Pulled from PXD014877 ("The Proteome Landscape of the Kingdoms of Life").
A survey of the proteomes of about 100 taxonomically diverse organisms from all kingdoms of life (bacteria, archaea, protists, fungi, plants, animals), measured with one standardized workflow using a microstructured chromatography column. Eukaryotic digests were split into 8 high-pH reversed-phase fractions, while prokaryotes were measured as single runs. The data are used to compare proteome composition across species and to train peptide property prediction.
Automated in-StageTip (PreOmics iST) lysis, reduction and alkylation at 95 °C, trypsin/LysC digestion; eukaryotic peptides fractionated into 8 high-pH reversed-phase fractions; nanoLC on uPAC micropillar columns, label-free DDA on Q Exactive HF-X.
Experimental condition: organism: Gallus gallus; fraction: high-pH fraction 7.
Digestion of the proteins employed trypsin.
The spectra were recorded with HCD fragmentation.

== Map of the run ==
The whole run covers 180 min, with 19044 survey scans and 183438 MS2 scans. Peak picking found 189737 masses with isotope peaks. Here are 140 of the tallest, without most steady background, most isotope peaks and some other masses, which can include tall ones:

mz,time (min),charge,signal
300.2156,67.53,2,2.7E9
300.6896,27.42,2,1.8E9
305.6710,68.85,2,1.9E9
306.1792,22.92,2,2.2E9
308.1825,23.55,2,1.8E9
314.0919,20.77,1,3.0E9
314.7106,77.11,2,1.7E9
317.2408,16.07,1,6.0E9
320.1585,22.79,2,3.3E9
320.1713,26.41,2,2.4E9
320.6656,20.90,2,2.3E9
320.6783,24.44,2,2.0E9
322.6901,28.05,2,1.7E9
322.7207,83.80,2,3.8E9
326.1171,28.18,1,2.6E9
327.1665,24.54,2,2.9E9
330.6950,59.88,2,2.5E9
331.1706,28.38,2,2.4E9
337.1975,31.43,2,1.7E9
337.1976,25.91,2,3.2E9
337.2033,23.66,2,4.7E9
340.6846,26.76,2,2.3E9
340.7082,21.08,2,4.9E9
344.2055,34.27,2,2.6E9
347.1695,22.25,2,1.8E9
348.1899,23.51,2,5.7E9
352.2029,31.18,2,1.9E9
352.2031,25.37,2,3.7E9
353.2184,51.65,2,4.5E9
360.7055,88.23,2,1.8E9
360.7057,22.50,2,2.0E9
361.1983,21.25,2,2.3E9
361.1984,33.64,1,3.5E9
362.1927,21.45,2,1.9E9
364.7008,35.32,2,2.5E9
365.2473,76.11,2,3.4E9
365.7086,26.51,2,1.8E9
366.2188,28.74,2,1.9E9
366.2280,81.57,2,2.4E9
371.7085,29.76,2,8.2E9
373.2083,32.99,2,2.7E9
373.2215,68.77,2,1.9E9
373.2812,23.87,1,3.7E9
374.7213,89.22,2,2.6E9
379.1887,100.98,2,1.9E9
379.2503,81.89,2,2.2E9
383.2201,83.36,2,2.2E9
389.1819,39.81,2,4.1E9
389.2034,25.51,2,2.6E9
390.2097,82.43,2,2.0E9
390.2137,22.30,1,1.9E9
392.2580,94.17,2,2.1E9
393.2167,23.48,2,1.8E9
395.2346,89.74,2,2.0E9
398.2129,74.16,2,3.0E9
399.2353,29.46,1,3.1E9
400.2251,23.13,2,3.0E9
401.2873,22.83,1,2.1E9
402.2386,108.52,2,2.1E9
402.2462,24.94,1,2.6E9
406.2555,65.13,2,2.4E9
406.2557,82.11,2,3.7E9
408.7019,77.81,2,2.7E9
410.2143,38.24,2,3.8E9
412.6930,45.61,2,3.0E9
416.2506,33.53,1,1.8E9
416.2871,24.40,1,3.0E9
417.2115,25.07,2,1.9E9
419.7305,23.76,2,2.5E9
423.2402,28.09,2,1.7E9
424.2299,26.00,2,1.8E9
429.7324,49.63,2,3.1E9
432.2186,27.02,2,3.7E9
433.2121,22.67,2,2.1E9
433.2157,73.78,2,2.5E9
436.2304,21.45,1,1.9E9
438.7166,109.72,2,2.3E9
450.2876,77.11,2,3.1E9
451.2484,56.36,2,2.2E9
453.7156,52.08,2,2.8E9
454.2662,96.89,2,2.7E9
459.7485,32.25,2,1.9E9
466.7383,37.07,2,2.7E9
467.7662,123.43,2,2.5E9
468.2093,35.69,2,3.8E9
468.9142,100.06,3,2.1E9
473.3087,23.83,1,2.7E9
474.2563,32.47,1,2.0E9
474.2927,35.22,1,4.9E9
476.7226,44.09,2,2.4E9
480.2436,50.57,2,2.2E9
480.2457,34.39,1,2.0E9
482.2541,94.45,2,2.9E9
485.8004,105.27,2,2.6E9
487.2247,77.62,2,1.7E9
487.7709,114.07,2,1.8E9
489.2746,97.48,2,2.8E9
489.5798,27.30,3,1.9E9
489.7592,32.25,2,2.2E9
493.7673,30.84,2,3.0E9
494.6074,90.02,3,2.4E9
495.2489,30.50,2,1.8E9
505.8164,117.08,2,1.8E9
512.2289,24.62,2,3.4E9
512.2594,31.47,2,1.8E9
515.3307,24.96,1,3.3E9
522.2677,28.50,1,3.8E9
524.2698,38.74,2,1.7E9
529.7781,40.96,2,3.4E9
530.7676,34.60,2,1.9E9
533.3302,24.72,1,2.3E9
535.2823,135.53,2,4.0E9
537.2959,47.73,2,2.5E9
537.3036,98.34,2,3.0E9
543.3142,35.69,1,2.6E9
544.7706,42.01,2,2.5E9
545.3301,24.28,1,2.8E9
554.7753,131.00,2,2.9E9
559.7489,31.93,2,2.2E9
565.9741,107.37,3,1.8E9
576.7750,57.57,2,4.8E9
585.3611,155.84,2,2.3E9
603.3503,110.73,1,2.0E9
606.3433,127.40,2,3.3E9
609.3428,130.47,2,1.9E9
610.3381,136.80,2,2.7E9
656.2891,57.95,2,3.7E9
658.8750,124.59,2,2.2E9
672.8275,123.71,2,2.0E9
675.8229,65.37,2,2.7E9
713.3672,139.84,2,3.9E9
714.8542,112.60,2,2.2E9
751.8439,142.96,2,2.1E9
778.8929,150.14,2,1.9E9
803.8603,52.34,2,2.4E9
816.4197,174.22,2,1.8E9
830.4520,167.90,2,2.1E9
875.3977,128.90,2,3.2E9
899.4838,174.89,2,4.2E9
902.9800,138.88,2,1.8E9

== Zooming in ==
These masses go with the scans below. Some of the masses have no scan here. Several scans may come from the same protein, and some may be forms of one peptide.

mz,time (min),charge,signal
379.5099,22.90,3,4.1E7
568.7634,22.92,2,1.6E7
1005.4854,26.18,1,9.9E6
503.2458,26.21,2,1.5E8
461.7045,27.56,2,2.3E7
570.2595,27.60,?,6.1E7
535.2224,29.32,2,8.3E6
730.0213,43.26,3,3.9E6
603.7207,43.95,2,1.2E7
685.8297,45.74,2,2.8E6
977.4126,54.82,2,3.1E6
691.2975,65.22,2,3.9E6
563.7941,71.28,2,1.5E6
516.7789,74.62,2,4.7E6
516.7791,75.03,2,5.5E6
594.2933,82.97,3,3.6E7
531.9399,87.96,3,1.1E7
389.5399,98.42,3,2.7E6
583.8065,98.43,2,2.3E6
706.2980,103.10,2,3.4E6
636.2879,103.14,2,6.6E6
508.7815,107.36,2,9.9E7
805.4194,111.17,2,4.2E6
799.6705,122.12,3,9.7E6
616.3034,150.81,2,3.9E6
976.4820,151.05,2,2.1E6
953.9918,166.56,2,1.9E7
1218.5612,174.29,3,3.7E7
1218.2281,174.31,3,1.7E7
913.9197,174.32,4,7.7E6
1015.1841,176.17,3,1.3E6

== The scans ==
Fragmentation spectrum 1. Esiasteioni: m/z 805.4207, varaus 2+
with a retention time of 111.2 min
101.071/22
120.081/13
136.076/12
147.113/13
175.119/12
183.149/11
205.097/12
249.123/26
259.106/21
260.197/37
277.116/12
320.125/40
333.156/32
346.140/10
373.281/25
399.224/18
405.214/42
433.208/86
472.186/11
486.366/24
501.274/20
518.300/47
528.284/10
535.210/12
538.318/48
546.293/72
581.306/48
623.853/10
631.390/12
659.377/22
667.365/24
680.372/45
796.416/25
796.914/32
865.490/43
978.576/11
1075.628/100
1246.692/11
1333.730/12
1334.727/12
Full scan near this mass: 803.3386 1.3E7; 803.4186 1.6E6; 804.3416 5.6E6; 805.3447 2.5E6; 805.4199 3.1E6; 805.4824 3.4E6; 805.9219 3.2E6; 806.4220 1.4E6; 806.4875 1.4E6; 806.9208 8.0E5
Annotated peaks:
- Imm-F, 120.08
- y1, 175.12
- a2, 249.12
- b2-H2O, 259.11
- b2, 277.12
- b3-H2O, 346.14
- internal-VSFA, 405.21
- y9++, 538.32
- y5, 581.31
- y11++, 623.85
- y12++, 667.37
- y6, 680.37
- prec-H2O++, 796.42
- prec-NH3++, 796.91
- y7, 865.49
- y8, 978.58
- y9, 1075.63
- y11, 1246.69
- y12, 1333.73
- y12 M+1, 1334.73
Best hit: EFSGNPIK[Carbamidomethyl]VSFATR, 0.90
Source protein: RNA-binding protein FUS (Q6J4Y8)

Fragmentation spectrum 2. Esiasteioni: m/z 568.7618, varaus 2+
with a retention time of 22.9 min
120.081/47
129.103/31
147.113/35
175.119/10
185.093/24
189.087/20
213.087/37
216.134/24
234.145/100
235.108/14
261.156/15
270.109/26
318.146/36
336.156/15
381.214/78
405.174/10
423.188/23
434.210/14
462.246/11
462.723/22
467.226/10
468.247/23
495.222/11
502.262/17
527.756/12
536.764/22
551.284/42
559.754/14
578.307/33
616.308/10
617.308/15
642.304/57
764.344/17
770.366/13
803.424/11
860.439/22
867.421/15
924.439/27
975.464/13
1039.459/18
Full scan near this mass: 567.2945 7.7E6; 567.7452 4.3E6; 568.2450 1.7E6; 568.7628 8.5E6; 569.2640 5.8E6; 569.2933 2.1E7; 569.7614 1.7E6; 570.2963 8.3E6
Annotated peaks:
- y1-H2O, 129.10
- y1, 147.11
- a2, 185.09
- b2, 213.09
- y3, 261.16
- b3, 270.11
- y9++, 434.21
- y10++, 462.72
- a6, 467.23
- b6, 495.22
- prec-CH4SO++, 536.76
- prec-H2O++, 559.75
- y6-CH4SO, 578.31
- y6, 642.30
- y8, 770.37
- y10-CH4SO, 860.44
- y9, 867.42
- y10, 924.44
- y11-CH4SO, 975.46
- y11, 1039.46
Best hit: PDGPGAPHM[Oxidation]GGK, 0.99
Source protein: RNA-binding protein FUS (Q6J4Y8)

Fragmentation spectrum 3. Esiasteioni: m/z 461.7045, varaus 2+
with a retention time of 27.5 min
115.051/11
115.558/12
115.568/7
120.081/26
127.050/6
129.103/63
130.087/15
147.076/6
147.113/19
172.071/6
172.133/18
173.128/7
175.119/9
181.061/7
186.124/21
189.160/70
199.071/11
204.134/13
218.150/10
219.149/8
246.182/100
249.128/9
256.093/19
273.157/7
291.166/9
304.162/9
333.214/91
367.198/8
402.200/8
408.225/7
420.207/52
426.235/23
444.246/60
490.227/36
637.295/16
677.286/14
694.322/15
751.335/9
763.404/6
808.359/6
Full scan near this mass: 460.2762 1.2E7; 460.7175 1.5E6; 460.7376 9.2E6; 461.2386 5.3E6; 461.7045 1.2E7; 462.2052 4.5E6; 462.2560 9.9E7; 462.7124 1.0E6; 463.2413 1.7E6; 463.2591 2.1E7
Annotated peaks:
- b2, 115.05
- Imm-F, 120.08
- b3, 172.07
- y1, 175.12
- y2, 304.16
- y4, 490.23
- y5, 637.30
- y6-NH3, 677.29
- y6, 694.32
- y7, 751.34
- y8, 808.36
Best hit: GGGGGFGEER, 0.99
Source protein: RNA-binding protein FUS (Q6J4Y8)

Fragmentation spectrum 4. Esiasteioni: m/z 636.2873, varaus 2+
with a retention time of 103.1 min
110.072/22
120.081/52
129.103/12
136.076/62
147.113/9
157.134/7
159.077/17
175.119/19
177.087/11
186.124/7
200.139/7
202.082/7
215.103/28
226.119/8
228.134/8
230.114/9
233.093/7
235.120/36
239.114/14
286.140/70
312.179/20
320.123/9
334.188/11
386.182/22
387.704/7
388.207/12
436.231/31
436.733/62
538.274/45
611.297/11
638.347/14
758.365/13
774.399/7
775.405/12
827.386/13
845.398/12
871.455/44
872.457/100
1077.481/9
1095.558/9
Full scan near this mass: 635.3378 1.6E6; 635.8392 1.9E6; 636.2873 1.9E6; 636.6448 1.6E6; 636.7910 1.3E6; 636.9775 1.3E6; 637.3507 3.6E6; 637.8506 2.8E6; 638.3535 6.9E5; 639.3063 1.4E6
Annotated peaks:
- Imm-H, 110.07
- Imm-F, 120.08
- Imm-Y, 136.08
- y2-H2O, 159.08
- y2, 177.09
- b2, 239.11
- b3, 386.18
- b5, 611.30
- b6, 758.37
- b7-H2O, 827.39
- b7, 845.40
- b9-H2O, 1077.48
Best hit: THFPQFSYSAS, 0.99
Source protein: non-specific serine/threonine protein kinase (LOC101750560, A0A8V0Y2F4)

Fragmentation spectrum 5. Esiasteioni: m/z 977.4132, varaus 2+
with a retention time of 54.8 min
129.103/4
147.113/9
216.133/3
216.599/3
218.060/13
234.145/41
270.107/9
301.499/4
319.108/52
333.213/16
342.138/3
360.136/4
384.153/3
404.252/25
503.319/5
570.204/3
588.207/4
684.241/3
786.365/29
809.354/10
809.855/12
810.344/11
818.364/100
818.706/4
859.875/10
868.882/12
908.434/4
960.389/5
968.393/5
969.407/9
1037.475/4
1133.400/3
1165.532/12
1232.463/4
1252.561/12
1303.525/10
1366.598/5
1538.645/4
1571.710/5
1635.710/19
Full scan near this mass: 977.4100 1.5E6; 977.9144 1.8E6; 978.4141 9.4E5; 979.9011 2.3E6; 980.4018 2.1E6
Annotated peaks:
- y1-H2O, 129.10
- y1, 147.11
- y2-H2O, 216.13
- b2, 218.06
- y2, 234.15
- internal-PGD, 270.11
- b3, 319.11
- y3, 333.21
- internal-PGDN, 384.15
- y4, 404.25
- y5, 503.32
- b6-H2O, 570.20
- b6, 588.21
- b7-H2O, 684.24
- y16-CH4SO++, 786.37
- y16-H2O++, 809.35
- y16-NH3++, 809.86
- y16++, 818.36
- y17-H2O++, 859.88
- y17++, 868.88
- y8, 908.43
- prec-H2O++, 968.39
- y9, 1037.48
- y11, 1165.53
- y12, 1252.56
- y13, 1366.60
- y15, 1538.65
- y16-CH4SO, 1571.71
- y16, 1635.71
Best hit: C[Carbamidomethyl]GTPGDNSGAEEM[Oxidation]EVAVSK, 0.99
Source protein: non-specific serine/threonine protein kinase (LOC101750560, A0A8V0Y2F4)

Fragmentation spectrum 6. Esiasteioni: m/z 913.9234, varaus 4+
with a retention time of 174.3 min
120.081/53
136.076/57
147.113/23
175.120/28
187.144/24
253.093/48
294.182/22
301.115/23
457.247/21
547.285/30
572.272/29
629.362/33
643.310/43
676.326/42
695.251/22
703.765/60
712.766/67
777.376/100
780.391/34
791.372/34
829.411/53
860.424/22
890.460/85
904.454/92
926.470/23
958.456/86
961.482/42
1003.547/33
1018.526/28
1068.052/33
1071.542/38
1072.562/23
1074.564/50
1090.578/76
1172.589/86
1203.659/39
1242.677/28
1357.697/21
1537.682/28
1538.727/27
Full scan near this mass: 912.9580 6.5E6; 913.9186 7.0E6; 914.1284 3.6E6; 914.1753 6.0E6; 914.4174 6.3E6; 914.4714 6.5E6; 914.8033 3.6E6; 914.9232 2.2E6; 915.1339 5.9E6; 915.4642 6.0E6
Annotated peaks:
- Imm-F, 120.08
- Imm-Y, 136.08
- y1, 147.11
- b2, 253.09
- y2, 294.18
- internal-GEN, 301.12
- y3, 457.25
- y4, 572.27
- y5, 643.31
- b13-H2O++, 703.77
- b13++, 712.77
- y14-H2O++, 777.38
- y7, 829.41
- y17-H2O++, 926.47
- y8, 958.46
- y9, 1071.54
- y10, 1172.59
Best hit: HDPGEQDNSDNNTIFVQGLGENVTIESVADYFK, 0.90
Source protein: RNA-binding protein FUS (Q6J4Y8)

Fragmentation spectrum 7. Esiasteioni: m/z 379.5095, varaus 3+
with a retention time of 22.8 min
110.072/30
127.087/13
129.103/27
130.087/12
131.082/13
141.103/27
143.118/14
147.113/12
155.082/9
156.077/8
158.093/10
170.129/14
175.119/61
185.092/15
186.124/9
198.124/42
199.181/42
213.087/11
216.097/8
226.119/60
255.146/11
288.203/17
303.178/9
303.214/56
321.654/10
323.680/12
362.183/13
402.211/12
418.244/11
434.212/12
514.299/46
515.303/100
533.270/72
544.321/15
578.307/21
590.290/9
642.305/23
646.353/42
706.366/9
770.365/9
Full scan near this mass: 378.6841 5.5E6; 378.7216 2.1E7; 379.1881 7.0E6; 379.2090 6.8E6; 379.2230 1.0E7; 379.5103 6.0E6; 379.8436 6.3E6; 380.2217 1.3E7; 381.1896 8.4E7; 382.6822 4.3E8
The same neutral mass as scan 2, at another charge and at about the same time. Shared peaks include scan 2's b2, y1, y6, y8 and y9++.
Annotated peaks:
- Imm-H, 110.07
- y1-H2O, 129.10
- y1-NH3, 130.09
- y3++, 131.08
- y1, 147.11
- a2, 185.09
- y2-H2O, 186.12
- b2, 213.09
- y6++, 321.65
- y9-CH4SO++, 402.21
- y9++, 434.21
- y6-CH4SO, 578.31
- y6, 642.31
- y8-CH4SO, 706.37
- y8, 770.37
Best hit: PDGPGAPHM[Oxidation]GGK, 0.85; anything else, 0.15
Source protein: RNA-binding protein FUS (Q6J4Y8)

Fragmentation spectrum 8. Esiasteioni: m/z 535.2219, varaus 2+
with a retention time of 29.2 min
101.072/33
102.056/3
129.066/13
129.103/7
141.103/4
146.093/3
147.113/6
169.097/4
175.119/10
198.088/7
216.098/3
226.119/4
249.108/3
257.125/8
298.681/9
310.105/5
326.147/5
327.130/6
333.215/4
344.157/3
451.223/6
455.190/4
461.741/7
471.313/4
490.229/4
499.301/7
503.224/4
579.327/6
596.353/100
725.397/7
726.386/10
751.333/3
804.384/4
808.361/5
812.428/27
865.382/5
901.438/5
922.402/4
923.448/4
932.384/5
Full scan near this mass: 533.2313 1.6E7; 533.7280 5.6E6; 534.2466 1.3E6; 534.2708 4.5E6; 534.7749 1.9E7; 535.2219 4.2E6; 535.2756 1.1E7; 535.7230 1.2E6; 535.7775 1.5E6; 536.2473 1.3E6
Relative to scan 3, the neutral mass is about 147.03 Da heavier. The peaks in common include scan 3's y1, y4, y7 and y8.
Annotated peaks:
- Imm-E, 102.06
- y1, 175.12
- b3-CH4SO, 198.09
- y4, 490.23
- prec-CH4SO++, 503.22
- y7, 751.33
- y8, 808.36
- y9, 865.38
- y10, 922.40
Best hit: M[Oxidation]GGGGGFGEER, 0.90
Source protein: RNA-binding protein FUS (Q6J4Y8)

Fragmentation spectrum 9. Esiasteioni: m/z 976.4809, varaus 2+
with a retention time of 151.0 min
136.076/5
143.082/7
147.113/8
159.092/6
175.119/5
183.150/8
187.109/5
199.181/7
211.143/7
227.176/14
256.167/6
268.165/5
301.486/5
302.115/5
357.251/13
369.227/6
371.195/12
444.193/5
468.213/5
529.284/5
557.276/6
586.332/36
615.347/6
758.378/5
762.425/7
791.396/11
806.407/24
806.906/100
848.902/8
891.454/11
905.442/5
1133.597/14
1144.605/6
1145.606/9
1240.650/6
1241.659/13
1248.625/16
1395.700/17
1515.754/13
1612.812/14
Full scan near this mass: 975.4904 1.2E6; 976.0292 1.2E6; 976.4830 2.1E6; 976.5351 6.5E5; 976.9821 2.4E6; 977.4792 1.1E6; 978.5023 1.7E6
Annotated peaks:
- b2, 143.08
- y1, 147.11
- Imm-W, 159.09
- b3, 256.17
- y3, 357.25
- b4, 371.20
- b5, 557.28
- y6, 615.35
- y7, 762.43
- y13++, 791.40
- y14++, 848.90
- y8, 891.45
- y15++, 905.44
- y10, 1133.60
- y11, 1248.63
- y12, 1395.70
Best hit: AAIDWFDGK[Carbamidomethyl]EFSGNPIK, 0.70; anything else, 0.30
Source protein: RNA-binding protein FUS (Q6J4Y8), if the peptide is right

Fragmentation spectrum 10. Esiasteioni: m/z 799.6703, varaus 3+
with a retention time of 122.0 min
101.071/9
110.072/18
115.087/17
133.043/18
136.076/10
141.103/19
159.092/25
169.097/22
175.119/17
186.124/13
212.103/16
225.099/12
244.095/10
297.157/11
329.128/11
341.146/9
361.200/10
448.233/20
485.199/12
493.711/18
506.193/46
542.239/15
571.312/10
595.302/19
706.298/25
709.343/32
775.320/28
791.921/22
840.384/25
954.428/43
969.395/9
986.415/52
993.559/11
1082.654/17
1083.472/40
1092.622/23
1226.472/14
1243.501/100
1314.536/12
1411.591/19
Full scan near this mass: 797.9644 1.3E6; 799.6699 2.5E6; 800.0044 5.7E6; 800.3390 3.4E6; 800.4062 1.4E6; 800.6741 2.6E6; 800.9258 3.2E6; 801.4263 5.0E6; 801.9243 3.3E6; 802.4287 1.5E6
Annotated peaks:
- a2, 101.07
- Imm-C(cam), 133.04
- internal-PA-CO, 141.10
- Imm-W, 159.09
- internal-PA, 169.10
- y1, 175.12
- internal-PN, 212.10
- b3, 244.10
- internal-PAC[Carbamidomethyl], 329.13
- y2, 361.20
- y3, 448.23
- b8-NH3++, 485.20
- b8++, 493.71
- b9++, 542.24
- y4, 595.30
- y11++, 706.30
- y5, 709.34
- b6, 775.32
- y6, 840.38
- y7, 954.43
- b8-NH3, 969.40
- b8, 986.42
- b9, 1083.47
- y9-NH3, 1226.47
- y9, 1243.50
- b11, 1314.54
- y11, 1411.59
Best hit: AGDWK[Carbamidomethyl]C[Carbamidomethyl]PNPAC[Carbamidomethyl]ENMNFSWR, 0.70; anything else, 0.30
Source protein: RNA-binding protein FUS (Q6J4Y8), if the peptide is right

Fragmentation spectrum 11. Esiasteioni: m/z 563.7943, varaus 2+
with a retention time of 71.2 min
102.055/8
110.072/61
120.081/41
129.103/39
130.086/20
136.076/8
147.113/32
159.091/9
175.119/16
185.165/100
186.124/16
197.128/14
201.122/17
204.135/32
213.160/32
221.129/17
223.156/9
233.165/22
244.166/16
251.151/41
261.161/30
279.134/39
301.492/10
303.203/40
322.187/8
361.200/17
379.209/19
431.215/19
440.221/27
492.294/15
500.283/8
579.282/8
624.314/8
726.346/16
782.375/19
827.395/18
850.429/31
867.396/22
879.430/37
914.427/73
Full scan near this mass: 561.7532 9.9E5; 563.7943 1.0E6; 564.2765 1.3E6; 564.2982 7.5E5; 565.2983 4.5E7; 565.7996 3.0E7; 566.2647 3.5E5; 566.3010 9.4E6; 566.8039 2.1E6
Annotated peaks:
- Imm-F, 120.08
- y1-H2O, 129.10
- y1-NH3, 130.09
- y1, 147.11
- a2, 185.17
- b2, 213.16
- y2, 244.17
- y5, 579.28
- y6, 726.35
- b7, 782.38
- y7, 827.40
- y8-CH4SO, 850.43
- y8, 914.43
Best hit: VLSTFSM[Oxidation]TPK, 0.99
Source protein: Rac GTPase-activating protein 1 (RACGAP1, A0A8V0ZZZ3)

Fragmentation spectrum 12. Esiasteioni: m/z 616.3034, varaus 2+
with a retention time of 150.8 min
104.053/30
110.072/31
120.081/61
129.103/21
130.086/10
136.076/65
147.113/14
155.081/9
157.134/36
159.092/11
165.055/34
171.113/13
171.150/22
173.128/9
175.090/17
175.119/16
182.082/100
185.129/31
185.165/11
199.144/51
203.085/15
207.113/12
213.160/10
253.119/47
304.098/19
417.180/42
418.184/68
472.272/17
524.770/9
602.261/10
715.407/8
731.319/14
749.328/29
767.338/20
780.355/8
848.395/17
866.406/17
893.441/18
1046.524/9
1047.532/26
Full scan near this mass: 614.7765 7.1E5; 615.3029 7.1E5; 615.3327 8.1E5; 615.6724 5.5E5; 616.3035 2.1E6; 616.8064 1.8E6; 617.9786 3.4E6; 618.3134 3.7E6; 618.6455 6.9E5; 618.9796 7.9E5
Annotated peaks:
- Imm-M, 104.05
- Imm-F, 120.08
- Imm-Y, 136.08
- internal-LA-CO, 157.13
- a2, 175.09
- y1, 182.08
- internal-LA, 185.13
- internal-VL-CO, 185.17
- b2, 203.09
- internal-VL, 213.16
- y2, 253.12
- b7-H2O, 602.26
- b8-H2O, 749.33
- b8, 767.34
- b9-H2O, 848.40
- b9, 866.41
Best hit: MAAGTSTFVLAY, 0.90
Source protein: DUF1279 domain-containing protein (RCJMB04_23o22, Q5ZIS2)

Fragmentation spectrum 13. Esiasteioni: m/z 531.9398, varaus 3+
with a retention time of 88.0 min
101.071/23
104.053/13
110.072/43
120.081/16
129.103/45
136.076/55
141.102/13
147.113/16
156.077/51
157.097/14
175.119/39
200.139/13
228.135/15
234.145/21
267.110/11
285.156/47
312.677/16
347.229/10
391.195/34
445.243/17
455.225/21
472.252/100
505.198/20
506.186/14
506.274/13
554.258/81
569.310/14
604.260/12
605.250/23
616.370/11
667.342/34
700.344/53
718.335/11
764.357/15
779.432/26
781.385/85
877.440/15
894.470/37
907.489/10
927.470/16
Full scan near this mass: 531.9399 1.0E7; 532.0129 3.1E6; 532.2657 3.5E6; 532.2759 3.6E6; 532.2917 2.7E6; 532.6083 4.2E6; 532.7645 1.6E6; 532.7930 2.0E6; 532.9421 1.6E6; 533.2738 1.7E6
Annotated peaks:
- Imm-Q, 101.07
- Imm-M, 104.05
- Imm-Y, 136.08
- y1, 175.12
- internal-IN-CO, 200.14
- internal-IN, 228.14
- b5++, 285.16
- y3, 391.20
- b4-NH3, 455.23
- b4, 472.25
- y4, 554.26
- b5, 569.31
- y5, 667.34
- b6, 700.34
- y6-NH3, 764.36
- y6, 781.39
- y7-NH3, 877.44
- y7, 894.47
- b8, 927.47
Best hit: K[Carbamidomethyl]TGQPMINLYTDR, 0.40; [Carbamidomethyl]-KTGQPMINLYTDR, 0.15; anything else, 0.45
The doubt is over which residue is modified.
Source protein: RNA-binding protein FUS (Q6J4Y8), if the peptide is right

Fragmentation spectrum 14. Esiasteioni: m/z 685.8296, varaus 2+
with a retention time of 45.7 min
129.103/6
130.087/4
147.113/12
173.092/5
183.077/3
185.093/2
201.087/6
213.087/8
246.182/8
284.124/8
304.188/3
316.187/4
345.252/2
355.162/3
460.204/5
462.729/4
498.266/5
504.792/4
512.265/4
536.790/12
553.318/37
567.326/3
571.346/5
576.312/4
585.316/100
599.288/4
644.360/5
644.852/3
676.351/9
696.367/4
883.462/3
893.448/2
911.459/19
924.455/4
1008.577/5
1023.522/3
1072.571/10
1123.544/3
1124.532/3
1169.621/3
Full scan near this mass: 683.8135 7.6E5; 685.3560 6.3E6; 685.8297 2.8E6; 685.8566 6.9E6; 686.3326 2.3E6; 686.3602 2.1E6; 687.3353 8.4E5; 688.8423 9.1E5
Annotated peaks:
- y5, 460.20
- b5, 567.33
- b6, 696.37
- a8, 883.46
- b8-H2O, 893.45
- b8, 911.46
- b10, 1123.54
Best hit: RPDVVESQPDAAS, 0.80; anything else, 0.20
Source protein: Methionine adenosyltransferase 2 subunit beta (MAT2B, A0A8V0Y736), if the peptide is right

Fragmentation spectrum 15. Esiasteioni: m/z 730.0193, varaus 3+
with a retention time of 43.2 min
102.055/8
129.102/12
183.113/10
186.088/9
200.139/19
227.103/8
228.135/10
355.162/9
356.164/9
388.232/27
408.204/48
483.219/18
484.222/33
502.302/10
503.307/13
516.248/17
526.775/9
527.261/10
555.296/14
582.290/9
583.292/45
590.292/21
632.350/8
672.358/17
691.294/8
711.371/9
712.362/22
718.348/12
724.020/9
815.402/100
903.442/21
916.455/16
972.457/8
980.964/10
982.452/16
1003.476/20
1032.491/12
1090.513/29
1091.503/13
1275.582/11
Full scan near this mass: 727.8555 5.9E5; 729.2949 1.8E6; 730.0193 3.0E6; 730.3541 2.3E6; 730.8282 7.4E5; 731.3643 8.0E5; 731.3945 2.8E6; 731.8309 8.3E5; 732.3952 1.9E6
Annotated peaks:
- Imm-E, 102.06
- a2, 200.14
- internal-PE, 227.10
- b2, 228.14
- y4, 388.23
- y8++, 408.20
- y6, 590.29
- y7, 718.35
- prec-H2O+++, 724.02
- y8, 815.40
- y9, 916.46
- y19-NH3++, 972.46
- y19++, 980.96
- b9-NH3, 982.45
- y10, 1003.48
- y11, 1090.51
Best hit: QVESKPESNVSSTPQSN[Deamidated]GGVR, 0.90
Source protein: Rac GTPase-activating protein 1 (RACGAP1, A0A8V0ZZZ3)

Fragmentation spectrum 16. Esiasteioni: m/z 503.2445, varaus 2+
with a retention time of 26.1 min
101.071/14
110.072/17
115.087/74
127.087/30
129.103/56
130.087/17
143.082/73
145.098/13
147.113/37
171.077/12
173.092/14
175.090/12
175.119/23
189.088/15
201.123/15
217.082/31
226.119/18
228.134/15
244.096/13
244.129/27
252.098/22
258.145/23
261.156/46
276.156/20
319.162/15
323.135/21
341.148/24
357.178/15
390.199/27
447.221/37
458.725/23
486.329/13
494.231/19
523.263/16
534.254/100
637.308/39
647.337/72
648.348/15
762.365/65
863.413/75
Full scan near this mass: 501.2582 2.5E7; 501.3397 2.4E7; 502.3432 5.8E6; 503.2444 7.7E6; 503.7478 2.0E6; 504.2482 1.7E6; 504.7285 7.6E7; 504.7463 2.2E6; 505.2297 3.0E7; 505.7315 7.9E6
Annotated peaks:
- a2, 115.09
- y1-H2O, 129.10
- y1-NH3, 130.09
- b2, 143.08
- internal-AT-CO, 145.10
- y1, 147.11
- internal-AT, 173.09
- internal-TD-CO, 189.09
- internal-LS, 201.12
- internal-TD, 217.08
- b3-H2O, 226.12
- b3, 244.13
- internal-LSG, 258.15
- y2, 261.16
- b4-H2O, 341.15
- y3, 390.20
- y4, 447.22
- y9-H2O++, 458.73
- y5, 534.25
- y6, 647.34
- y7, 762.37
- y8, 863.41
Best hit: AATDLSGENK, 0.99
Source protein: DUF1279 domain-containing protein (RCJMB04_23o22, Q5ZIS2)

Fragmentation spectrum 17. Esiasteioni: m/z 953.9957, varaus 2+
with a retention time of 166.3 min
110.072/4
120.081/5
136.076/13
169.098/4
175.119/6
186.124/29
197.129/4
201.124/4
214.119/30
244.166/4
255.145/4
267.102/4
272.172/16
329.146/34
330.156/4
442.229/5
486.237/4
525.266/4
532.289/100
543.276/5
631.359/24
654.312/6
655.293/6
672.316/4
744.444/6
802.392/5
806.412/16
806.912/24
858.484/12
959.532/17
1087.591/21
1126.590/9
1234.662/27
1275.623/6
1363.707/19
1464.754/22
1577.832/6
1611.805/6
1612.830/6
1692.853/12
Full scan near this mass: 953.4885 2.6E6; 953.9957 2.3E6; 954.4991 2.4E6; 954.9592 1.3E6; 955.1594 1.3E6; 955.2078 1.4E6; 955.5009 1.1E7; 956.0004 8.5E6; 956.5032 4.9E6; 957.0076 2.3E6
Annotated peaks: none
Best hit: no peptide assigned

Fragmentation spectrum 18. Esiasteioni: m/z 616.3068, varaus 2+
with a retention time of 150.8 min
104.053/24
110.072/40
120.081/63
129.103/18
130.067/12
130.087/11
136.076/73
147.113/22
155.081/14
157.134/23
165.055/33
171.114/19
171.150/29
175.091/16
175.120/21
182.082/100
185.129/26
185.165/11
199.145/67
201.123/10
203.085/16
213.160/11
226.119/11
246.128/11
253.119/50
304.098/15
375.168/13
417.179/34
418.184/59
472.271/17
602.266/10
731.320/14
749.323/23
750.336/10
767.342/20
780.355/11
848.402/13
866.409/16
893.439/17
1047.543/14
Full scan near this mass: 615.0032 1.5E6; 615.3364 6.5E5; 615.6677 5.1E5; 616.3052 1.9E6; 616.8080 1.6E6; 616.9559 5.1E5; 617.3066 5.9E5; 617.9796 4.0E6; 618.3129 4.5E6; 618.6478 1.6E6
Same precursor as scan 12 and at about the same time. The peaks in common include scan 12's b2, b8, b9, y1 and y2.
Annotated peaks:
- Imm-M, 104.05
- Imm-F, 120.08
- Imm-Y, 136.08
- internal-LA-CO, 157.13
- a2, 175.09
- y1, 182.08
- internal-LA, 185.13
- internal-VL-CO, 185.17
- b2, 203.09
- internal-VL, 213.16
- a3, 246.13
- y2, 253.12
- b7-H2O, 602.27
- b8-H2O, 749.32
- b8, 767.34
- b9-H2O, 848.40
- b9, 866.41
Best hit: MAAGTSTFVLAY, 0.90
Source protein: DUF1279 domain-containing protein (RCJMB04_23o22, Q5ZIS2)

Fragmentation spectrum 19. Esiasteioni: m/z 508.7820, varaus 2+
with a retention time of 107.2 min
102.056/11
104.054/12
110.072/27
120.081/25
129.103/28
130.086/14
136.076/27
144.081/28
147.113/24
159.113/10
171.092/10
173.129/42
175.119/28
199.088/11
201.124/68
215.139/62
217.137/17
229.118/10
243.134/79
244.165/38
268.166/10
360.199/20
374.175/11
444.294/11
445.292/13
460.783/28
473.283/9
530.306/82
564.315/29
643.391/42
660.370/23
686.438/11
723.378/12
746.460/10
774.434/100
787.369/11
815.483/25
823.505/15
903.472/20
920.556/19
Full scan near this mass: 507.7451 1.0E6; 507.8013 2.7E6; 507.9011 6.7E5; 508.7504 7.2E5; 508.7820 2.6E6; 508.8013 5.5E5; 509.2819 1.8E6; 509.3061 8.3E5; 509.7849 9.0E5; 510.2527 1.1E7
Annotated peaks:
- Imm-E, 102.06
- Imm-M, 104.05
- y1, 175.12
- a2, 215.14
- b2, 243.13
- y3, 360.20
- b3, 374.18
- y4, 473.28
- y5, 530.31
- y6, 643.39
- y7, 774.43
- y8, 903.47
Best hit: LEMLGIGQR, 0.99
Source protein: Methionine adenosyltransferase 2 subunit beta (MAT2B, A0A8V0Y736)

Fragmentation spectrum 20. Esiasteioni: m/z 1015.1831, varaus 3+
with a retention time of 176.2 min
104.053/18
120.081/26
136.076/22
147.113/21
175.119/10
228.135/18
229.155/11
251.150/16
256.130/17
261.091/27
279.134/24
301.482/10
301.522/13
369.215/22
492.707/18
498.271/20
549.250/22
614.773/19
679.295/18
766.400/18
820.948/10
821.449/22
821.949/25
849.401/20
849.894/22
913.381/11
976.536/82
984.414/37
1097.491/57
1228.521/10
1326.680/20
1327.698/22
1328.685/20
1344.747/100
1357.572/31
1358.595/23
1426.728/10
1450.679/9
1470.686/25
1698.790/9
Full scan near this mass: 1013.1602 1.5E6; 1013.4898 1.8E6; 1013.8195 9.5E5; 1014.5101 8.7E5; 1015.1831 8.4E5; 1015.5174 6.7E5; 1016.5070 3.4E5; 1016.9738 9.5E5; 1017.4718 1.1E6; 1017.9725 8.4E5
Annotated peaks: none
Best hit: unassigned
Part of the spectrum fits: HLEGMSEEAIMELNLPTGIPIVYELDK (3+), giving y1 147.11, b2 251.15, y6 766.40, y8 976.54, b9 984.41, b10 1097.49, y12 1344.75, b12 1357.57

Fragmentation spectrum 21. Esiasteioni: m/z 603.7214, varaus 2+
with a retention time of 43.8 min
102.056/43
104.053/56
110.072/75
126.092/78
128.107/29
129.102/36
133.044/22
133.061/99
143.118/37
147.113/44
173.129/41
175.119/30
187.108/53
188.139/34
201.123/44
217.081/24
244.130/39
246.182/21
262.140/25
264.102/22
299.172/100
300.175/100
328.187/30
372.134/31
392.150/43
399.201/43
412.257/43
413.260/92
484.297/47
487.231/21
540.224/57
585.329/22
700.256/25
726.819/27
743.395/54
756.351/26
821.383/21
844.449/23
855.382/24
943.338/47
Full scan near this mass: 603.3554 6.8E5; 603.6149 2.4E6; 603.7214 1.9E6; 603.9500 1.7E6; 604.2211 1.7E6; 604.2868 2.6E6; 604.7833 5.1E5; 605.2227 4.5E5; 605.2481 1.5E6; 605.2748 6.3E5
Annotated peaks:
- Imm-E, 102.06
- Imm-M, 104.05
- a1, 133.04
- y1, 133.06
- y2, 264.10
- b3, 372.13
- b5, 540.22
- b6, 700.26
- b8, 943.34
Best hit: C[Carbamidomethyl]PNPAC[Carbamidomethyl]ENMN, 0.99
Source protein: RNA-binding protein FUS (Q6J4Y8)

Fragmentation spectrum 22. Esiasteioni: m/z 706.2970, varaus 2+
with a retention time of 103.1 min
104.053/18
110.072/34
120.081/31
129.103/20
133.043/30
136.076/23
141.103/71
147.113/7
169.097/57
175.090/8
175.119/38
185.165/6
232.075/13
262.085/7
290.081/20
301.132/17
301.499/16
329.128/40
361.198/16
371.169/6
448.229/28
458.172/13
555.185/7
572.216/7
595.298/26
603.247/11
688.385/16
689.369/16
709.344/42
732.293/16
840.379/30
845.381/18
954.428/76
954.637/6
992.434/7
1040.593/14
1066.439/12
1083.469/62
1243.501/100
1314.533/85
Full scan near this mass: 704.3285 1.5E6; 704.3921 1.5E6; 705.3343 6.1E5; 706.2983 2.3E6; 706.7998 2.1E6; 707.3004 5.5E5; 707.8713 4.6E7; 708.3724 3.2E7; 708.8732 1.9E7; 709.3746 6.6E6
Annotated peaks:
- Imm-M, 104.05
- Imm-F, 120.08
- Imm-C(cam), 133.04
- a2, 141.10
- b2, 169.10
- y1, 175.12
- internal-AC[Carbamidomethyl], 232.08
- internal-C[Carbamidomethyl]E-CO, 262.09
- internal-C[Carbamidomethyl]E, 290.08
- a3, 301.13
- b3, 329.13
- y2, 361.20
- y3, 448.23
- b4, 458.17
- b5-NH3, 555.19
- b5, 572.22
- y4, 595.30
- y5, 709.34
- y6, 840.38
- y7, 954.43
- y8-NH3, 1066.44
- y8, 1083.47
- y9, 1243.50
- y10, 1314.53
Best hit: PAC[Carbamidomethyl]ENMNFSWR, 0.99
Source protein: RNA-binding protein FUS (Q6J4Y8)

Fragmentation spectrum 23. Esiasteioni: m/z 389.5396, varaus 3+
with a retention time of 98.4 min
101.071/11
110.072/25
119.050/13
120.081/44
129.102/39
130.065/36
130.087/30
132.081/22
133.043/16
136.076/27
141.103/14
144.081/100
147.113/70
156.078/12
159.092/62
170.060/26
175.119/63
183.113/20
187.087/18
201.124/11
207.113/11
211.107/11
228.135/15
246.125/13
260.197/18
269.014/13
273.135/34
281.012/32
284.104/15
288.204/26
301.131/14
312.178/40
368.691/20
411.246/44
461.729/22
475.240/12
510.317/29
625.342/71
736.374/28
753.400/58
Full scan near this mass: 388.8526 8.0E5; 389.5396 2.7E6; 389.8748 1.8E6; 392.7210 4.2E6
Annotated peaks:
- Imm-Q, 101.07
- Imm-H, 110.07
- Imm-W, 159.09
- y1, 175.12
- b2-NH3, 211.11
- b2, 228.14
- internal-NW-CO, 273.14
- internal-NW, 301.13
- y2, 312.18
- y6-NH3++, 368.69
- y3, 411.25
- y7-NH3++, 461.73
- y4, 510.32
- y5, 625.34
- y6-NH3, 736.37
- y6, 753.40
Best hit: INWQDVVHR, 0.99
Source protein: non-specific serine/threonine protein kinase (LOC101750560, A0A8V0Y2F4)

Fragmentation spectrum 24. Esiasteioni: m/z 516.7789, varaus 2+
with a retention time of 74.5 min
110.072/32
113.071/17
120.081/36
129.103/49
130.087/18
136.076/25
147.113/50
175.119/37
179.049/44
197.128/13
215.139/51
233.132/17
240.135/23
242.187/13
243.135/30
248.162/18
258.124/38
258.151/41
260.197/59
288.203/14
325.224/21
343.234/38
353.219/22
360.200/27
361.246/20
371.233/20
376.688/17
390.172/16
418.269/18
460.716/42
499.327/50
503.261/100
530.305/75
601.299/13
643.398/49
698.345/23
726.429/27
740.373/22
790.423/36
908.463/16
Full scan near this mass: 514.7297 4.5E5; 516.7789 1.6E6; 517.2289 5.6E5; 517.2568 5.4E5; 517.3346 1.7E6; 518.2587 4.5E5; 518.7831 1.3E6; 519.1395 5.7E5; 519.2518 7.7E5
Relative to scan 19, the neutral mass is about 15.99 Da heavier. The peaks in common include scan 19's b2, y1, y3, y5 and y6. Shifted by that mass: that scan's b3 to 390.17, y7 to 790.42.
Annotated peaks:
- y1, 175.12
- a2, 215.14
- b2, 243.14
- y3, 360.20
- b3, 390.17
- b4, 503.26
- y5, 530.31
- y6, 643.40
- y7-CH4SO, 726.43
- y7, 790.42
Best hit: LEM[Oxidation]LGIGQR, 0.99
Source protein: Methionine adenosyltransferase 2 subunit beta (MAT2B, A0A8V0Y736)

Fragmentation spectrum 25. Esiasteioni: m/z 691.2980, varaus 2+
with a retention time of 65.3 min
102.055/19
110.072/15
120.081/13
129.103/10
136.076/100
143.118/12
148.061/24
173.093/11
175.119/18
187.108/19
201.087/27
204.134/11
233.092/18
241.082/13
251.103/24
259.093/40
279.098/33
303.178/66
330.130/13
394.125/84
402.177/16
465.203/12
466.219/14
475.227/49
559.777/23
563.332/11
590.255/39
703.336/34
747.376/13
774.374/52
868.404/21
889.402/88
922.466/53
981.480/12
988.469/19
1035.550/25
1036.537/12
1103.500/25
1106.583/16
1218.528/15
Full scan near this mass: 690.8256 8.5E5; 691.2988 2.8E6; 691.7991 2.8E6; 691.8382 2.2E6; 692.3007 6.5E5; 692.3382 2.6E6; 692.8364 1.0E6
Annotated peaks:
- Imm-Y, 136.08
- y1, 175.12
- a2, 251.10
- b2, 279.10
- y2, 303.18
- internal-DDV, 330.13
- b3, 394.13
- y4, 475.23
- y5, 590.26
- y6, 703.34
- y7, 774.37
- y8, 889.40
- y9, 988.47
- y10, 1103.50
- y11, 1218.53
Best hit: YDDVDALDGDQR, 0.99
Source protein: non-specific serine/threonine protein kinase (LOC101750560, A0A8V0Y2F4)
Probably mixed in: VVVHQETEIAEE (2+), giving y1 148.06, b5 563.33, b8 922.47, b9 1035.55, b10 1106.58

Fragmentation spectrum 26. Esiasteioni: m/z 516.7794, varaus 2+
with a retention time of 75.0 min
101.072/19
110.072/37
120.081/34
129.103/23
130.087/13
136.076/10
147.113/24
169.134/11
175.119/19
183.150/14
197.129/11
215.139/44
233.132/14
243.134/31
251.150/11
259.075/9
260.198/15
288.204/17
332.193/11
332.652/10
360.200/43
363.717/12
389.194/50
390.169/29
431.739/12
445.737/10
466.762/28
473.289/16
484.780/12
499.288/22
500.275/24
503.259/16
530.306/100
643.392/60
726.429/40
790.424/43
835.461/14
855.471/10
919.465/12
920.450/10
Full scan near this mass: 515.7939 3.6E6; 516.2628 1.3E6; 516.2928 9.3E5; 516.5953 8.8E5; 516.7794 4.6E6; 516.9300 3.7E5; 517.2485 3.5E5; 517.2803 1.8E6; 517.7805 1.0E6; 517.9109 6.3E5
Same precursor as scan 24. Shared peaks include that scan's b2, b3, b4, y1, y3, y5, y6 and y7.
Annotated peaks:
- Imm-Q, 101.07
- y1, 175.12
- a2, 215.14
- b2, 243.13
- y3, 360.20
- b3, 390.17
- y4, 473.29
- prec-CH4SO++, 484.78
- b4, 503.26
- y5, 530.31
- y6, 643.39
- y7-CH4SO, 726.43
- y7, 790.42
- y8-CH4SO, 855.47
- y8, 919.47
Best hit: LEM[Oxidation]LGIGQR, 0.99
Source protein: Methionine adenosyltransferase 2 subunit beta (MAT2B, A0A8V0Y736)

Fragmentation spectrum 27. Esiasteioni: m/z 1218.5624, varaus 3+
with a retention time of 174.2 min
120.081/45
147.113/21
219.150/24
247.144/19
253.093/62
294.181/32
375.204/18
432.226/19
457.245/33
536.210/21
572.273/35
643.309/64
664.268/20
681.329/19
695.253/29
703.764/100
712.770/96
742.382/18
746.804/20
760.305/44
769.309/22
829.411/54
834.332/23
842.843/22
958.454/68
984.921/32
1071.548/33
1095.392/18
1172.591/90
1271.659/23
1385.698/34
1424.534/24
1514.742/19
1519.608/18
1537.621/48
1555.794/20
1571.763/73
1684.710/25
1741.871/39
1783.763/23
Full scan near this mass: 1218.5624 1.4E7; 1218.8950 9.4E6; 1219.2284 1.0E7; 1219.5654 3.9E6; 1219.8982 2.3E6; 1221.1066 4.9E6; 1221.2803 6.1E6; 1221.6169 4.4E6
Annotated peaks:
- Imm-F, 120.08
- y1, 147.11
- internal-FV-CO, 219.15
- internal-FV, 247.14
- b2, 253.09
- y2, 294.18
- internal-FVQ, 375.20
- internal-FVQG, 432.23
- y3, 457.25
- b5, 536.21
- y4, 572.27
- y5, 643.31
- b6, 664.27
- b13-H2O++, 703.76
- b13++, 712.77
- y6, 742.38
- b14-H2O++, 760.31
- b14++, 769.31
- y7, 829.41
- b15-NH3++, 834.33
- b15++, 842.84
- y8, 958.45
- b18++, 984.92
- y9, 1071.55
- b10, 1095.39
- y10, 1172.59
- y11, 1271.66
- y12, 1385.70
- b13, 1424.53
- y13, 1514.74
- b14-H2O, 1519.61
- b14, 1537.62
- y14, 1571.76
- y16, 1741.87
- b16, 1783.76
Best hit: HDPGEQDNSDNNTIFVQGLGENVTIESVADYFK selected as M+1, 0.99
Source protein: RNA-binding protein FUS (Q6J4Y8)

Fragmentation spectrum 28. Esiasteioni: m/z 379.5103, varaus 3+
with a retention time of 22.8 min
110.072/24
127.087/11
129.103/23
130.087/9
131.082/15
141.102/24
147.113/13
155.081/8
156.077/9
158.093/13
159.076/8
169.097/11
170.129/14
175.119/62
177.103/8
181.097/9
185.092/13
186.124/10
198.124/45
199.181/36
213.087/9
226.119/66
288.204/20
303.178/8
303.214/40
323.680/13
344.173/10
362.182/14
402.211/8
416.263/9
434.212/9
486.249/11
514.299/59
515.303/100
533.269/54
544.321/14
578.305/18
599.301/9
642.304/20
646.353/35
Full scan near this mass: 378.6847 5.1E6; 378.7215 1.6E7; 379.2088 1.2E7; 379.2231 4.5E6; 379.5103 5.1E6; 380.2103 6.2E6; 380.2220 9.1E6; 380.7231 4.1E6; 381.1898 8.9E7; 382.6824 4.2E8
Same neutral mass as scan 2, in a different charge state and at about the same time. Recurring here: that scan's b2, y1, y6 and y9++.
Annotated peaks:
- Imm-H, 110.07
- y1-H2O, 129.10
- y1-NH3, 130.09
- y3++, 131.08
- y1, 147.11
- a2, 185.09
- y2-H2O, 186.12
- b2, 213.09
- y9-CH4SO++, 402.21
- y9++, 434.21
- y6-CH4SO, 578.31
- y6, 642.30
Best hit: PDGPGAPHM[Oxidation]GGK, 0.65; anything else, 0.35
Source protein: RNA-binding protein FUS (Q6J4Y8), if the peptide is right

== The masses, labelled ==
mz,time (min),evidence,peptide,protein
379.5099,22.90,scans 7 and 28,PDGPGAPHM[Oxidation]GGK,RNA-binding protein FUS (Q6J4Y8)
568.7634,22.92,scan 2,PDGPGAPHM[Oxidation]GGK,RNA-binding protein FUS (Q6J4Y8)
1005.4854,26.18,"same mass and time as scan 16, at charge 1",AATDLSGENK,DUF1279 domain-containing protein (Q5ZIS2)
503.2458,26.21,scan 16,AATDLSGENK,DUF1279 domain-containing protein (Q5ZIS2)
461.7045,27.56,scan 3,GGGGGFGEER,RNA-binding protein FUS (Q6J4Y8)
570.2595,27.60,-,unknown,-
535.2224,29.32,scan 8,M[Oxidation]GGGGGFGEER,RNA-binding protein FUS (Q6J4Y8)
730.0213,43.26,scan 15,QVESKPESNVSSTPQSN[Deamidated]GGVR,RACGAP1
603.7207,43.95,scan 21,C[Carbamidomethyl]PNPAC[Carbamidomethyl]ENMN,RNA-binding protein FUS (Q6J4Y8)
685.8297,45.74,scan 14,RPDVVESQPDAAS (uncertain),"MAT2B, if the peptide is right"
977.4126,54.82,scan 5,C[Carbamidomethyl]GTPGDNSGAEEM[Oxidation]EVAVSK,non-specific serine/threonine protein kinase (A0A8V0Y2F4)
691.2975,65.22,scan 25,YDDVDALDGDQR,non-specific serine/threonine protein kinase (A0A8V0Y2F4)
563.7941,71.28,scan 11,VLSTFSM[Oxidation]TPK,RACGAP1
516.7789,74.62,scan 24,LEM[Oxidation]LGIGQR,MAT2B
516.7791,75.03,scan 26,LEM[Oxidation]LGIGQR,MAT2B
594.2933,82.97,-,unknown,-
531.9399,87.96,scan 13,K[Carbamidomethyl]TGQPMINLYTDR (only a guess),"RNA-binding protein FUS (Q6J4Y8), if the peptide is right"
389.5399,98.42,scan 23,INWQDVVHR,non-specific serine/threonine protein kinase (A0A8V0Y2F4)
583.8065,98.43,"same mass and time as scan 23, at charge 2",INWQDVVHR,non-specific serine/threonine protein kinase (A0A8V0Y2F4)
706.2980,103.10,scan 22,PAC[Carbamidomethyl]ENMNFSWR,RNA-binding protein FUS (Q6J4Y8)
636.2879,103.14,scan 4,THFPQFSYSAS,non-specific serine/threonine protein kinase (A0A8V0Y2F4)
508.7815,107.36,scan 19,LEMLGIGQR,MAT2B
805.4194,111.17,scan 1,EFSGNPIK[Carbamidomethyl]VSFATR,RNA-binding protein FUS (Q6J4Y8)
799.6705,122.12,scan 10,AGDWK[Carbamidomethyl]C[Carbamidomethyl]PNPAC[Carbamidomethyl]ENMNFSWR (uncertain),"RNA-binding protein FUS (Q6J4Y8), if the peptide is right"
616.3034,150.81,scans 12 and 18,MAAGTSTFVLAY,DUF1279 domain-containing protein (Q5ZIS2)
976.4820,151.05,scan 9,AAIDWFDGK[Carbamidomethyl]EFSGNPIK (uncertain),"RNA-binding protein FUS (Q6J4Y8), if the peptide is right"
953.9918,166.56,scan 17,unknown,-
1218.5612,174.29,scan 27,HDPGEQDNSDNNTIFVQGLGENVTIESVADYFK selected as M+1,RNA-binding protein FUS (Q6J4Y8)
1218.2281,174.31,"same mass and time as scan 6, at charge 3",HDPGEQDNSDNNTIFVQGLGENVTIESVADYFK,RNA-binding protein FUS (Q6J4Y8)
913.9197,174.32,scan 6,HDPGEQDNSDNNTIFVQGLGENVTIESVADYFK,RNA-binding protein FUS (Q6J4Y8)
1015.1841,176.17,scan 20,unknown,-

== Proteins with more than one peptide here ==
- Scans 1, 2, 3, 6, 7, 8, 21, 22 and 27: 7 peptides of RNA-binding protein FUS (Q6J4Y8). These scans cover residues 242-274, 326-339, 394-407, 418-429 and 440-450 of its 504 residues. Scans 9, 10, 13 and 28 may belong here too.
- Scans 4, 5, 23 and 25: 4 peptides of non-specific serine/threonine protein kinase (LOC101750560, A0A8V0Y2F4). These scans cover residues 125-143, 413-421 and 457-479 of its 482 residues.
- Scans 11 and 15: 2 peptides of Rac GTPase-activating protein 1 (RACGAP1, A0A8V0ZZZ3). These scans cover residues 315-335 and 648-657 of its 681 residues.
- Scans 12, 16 and 18: 2 peptides of DUF1279 domain-containing protein (RCJMB04_23o22, Q5ZIS2). These scans cover residues 66-75 and 137-148 of its 186 residues.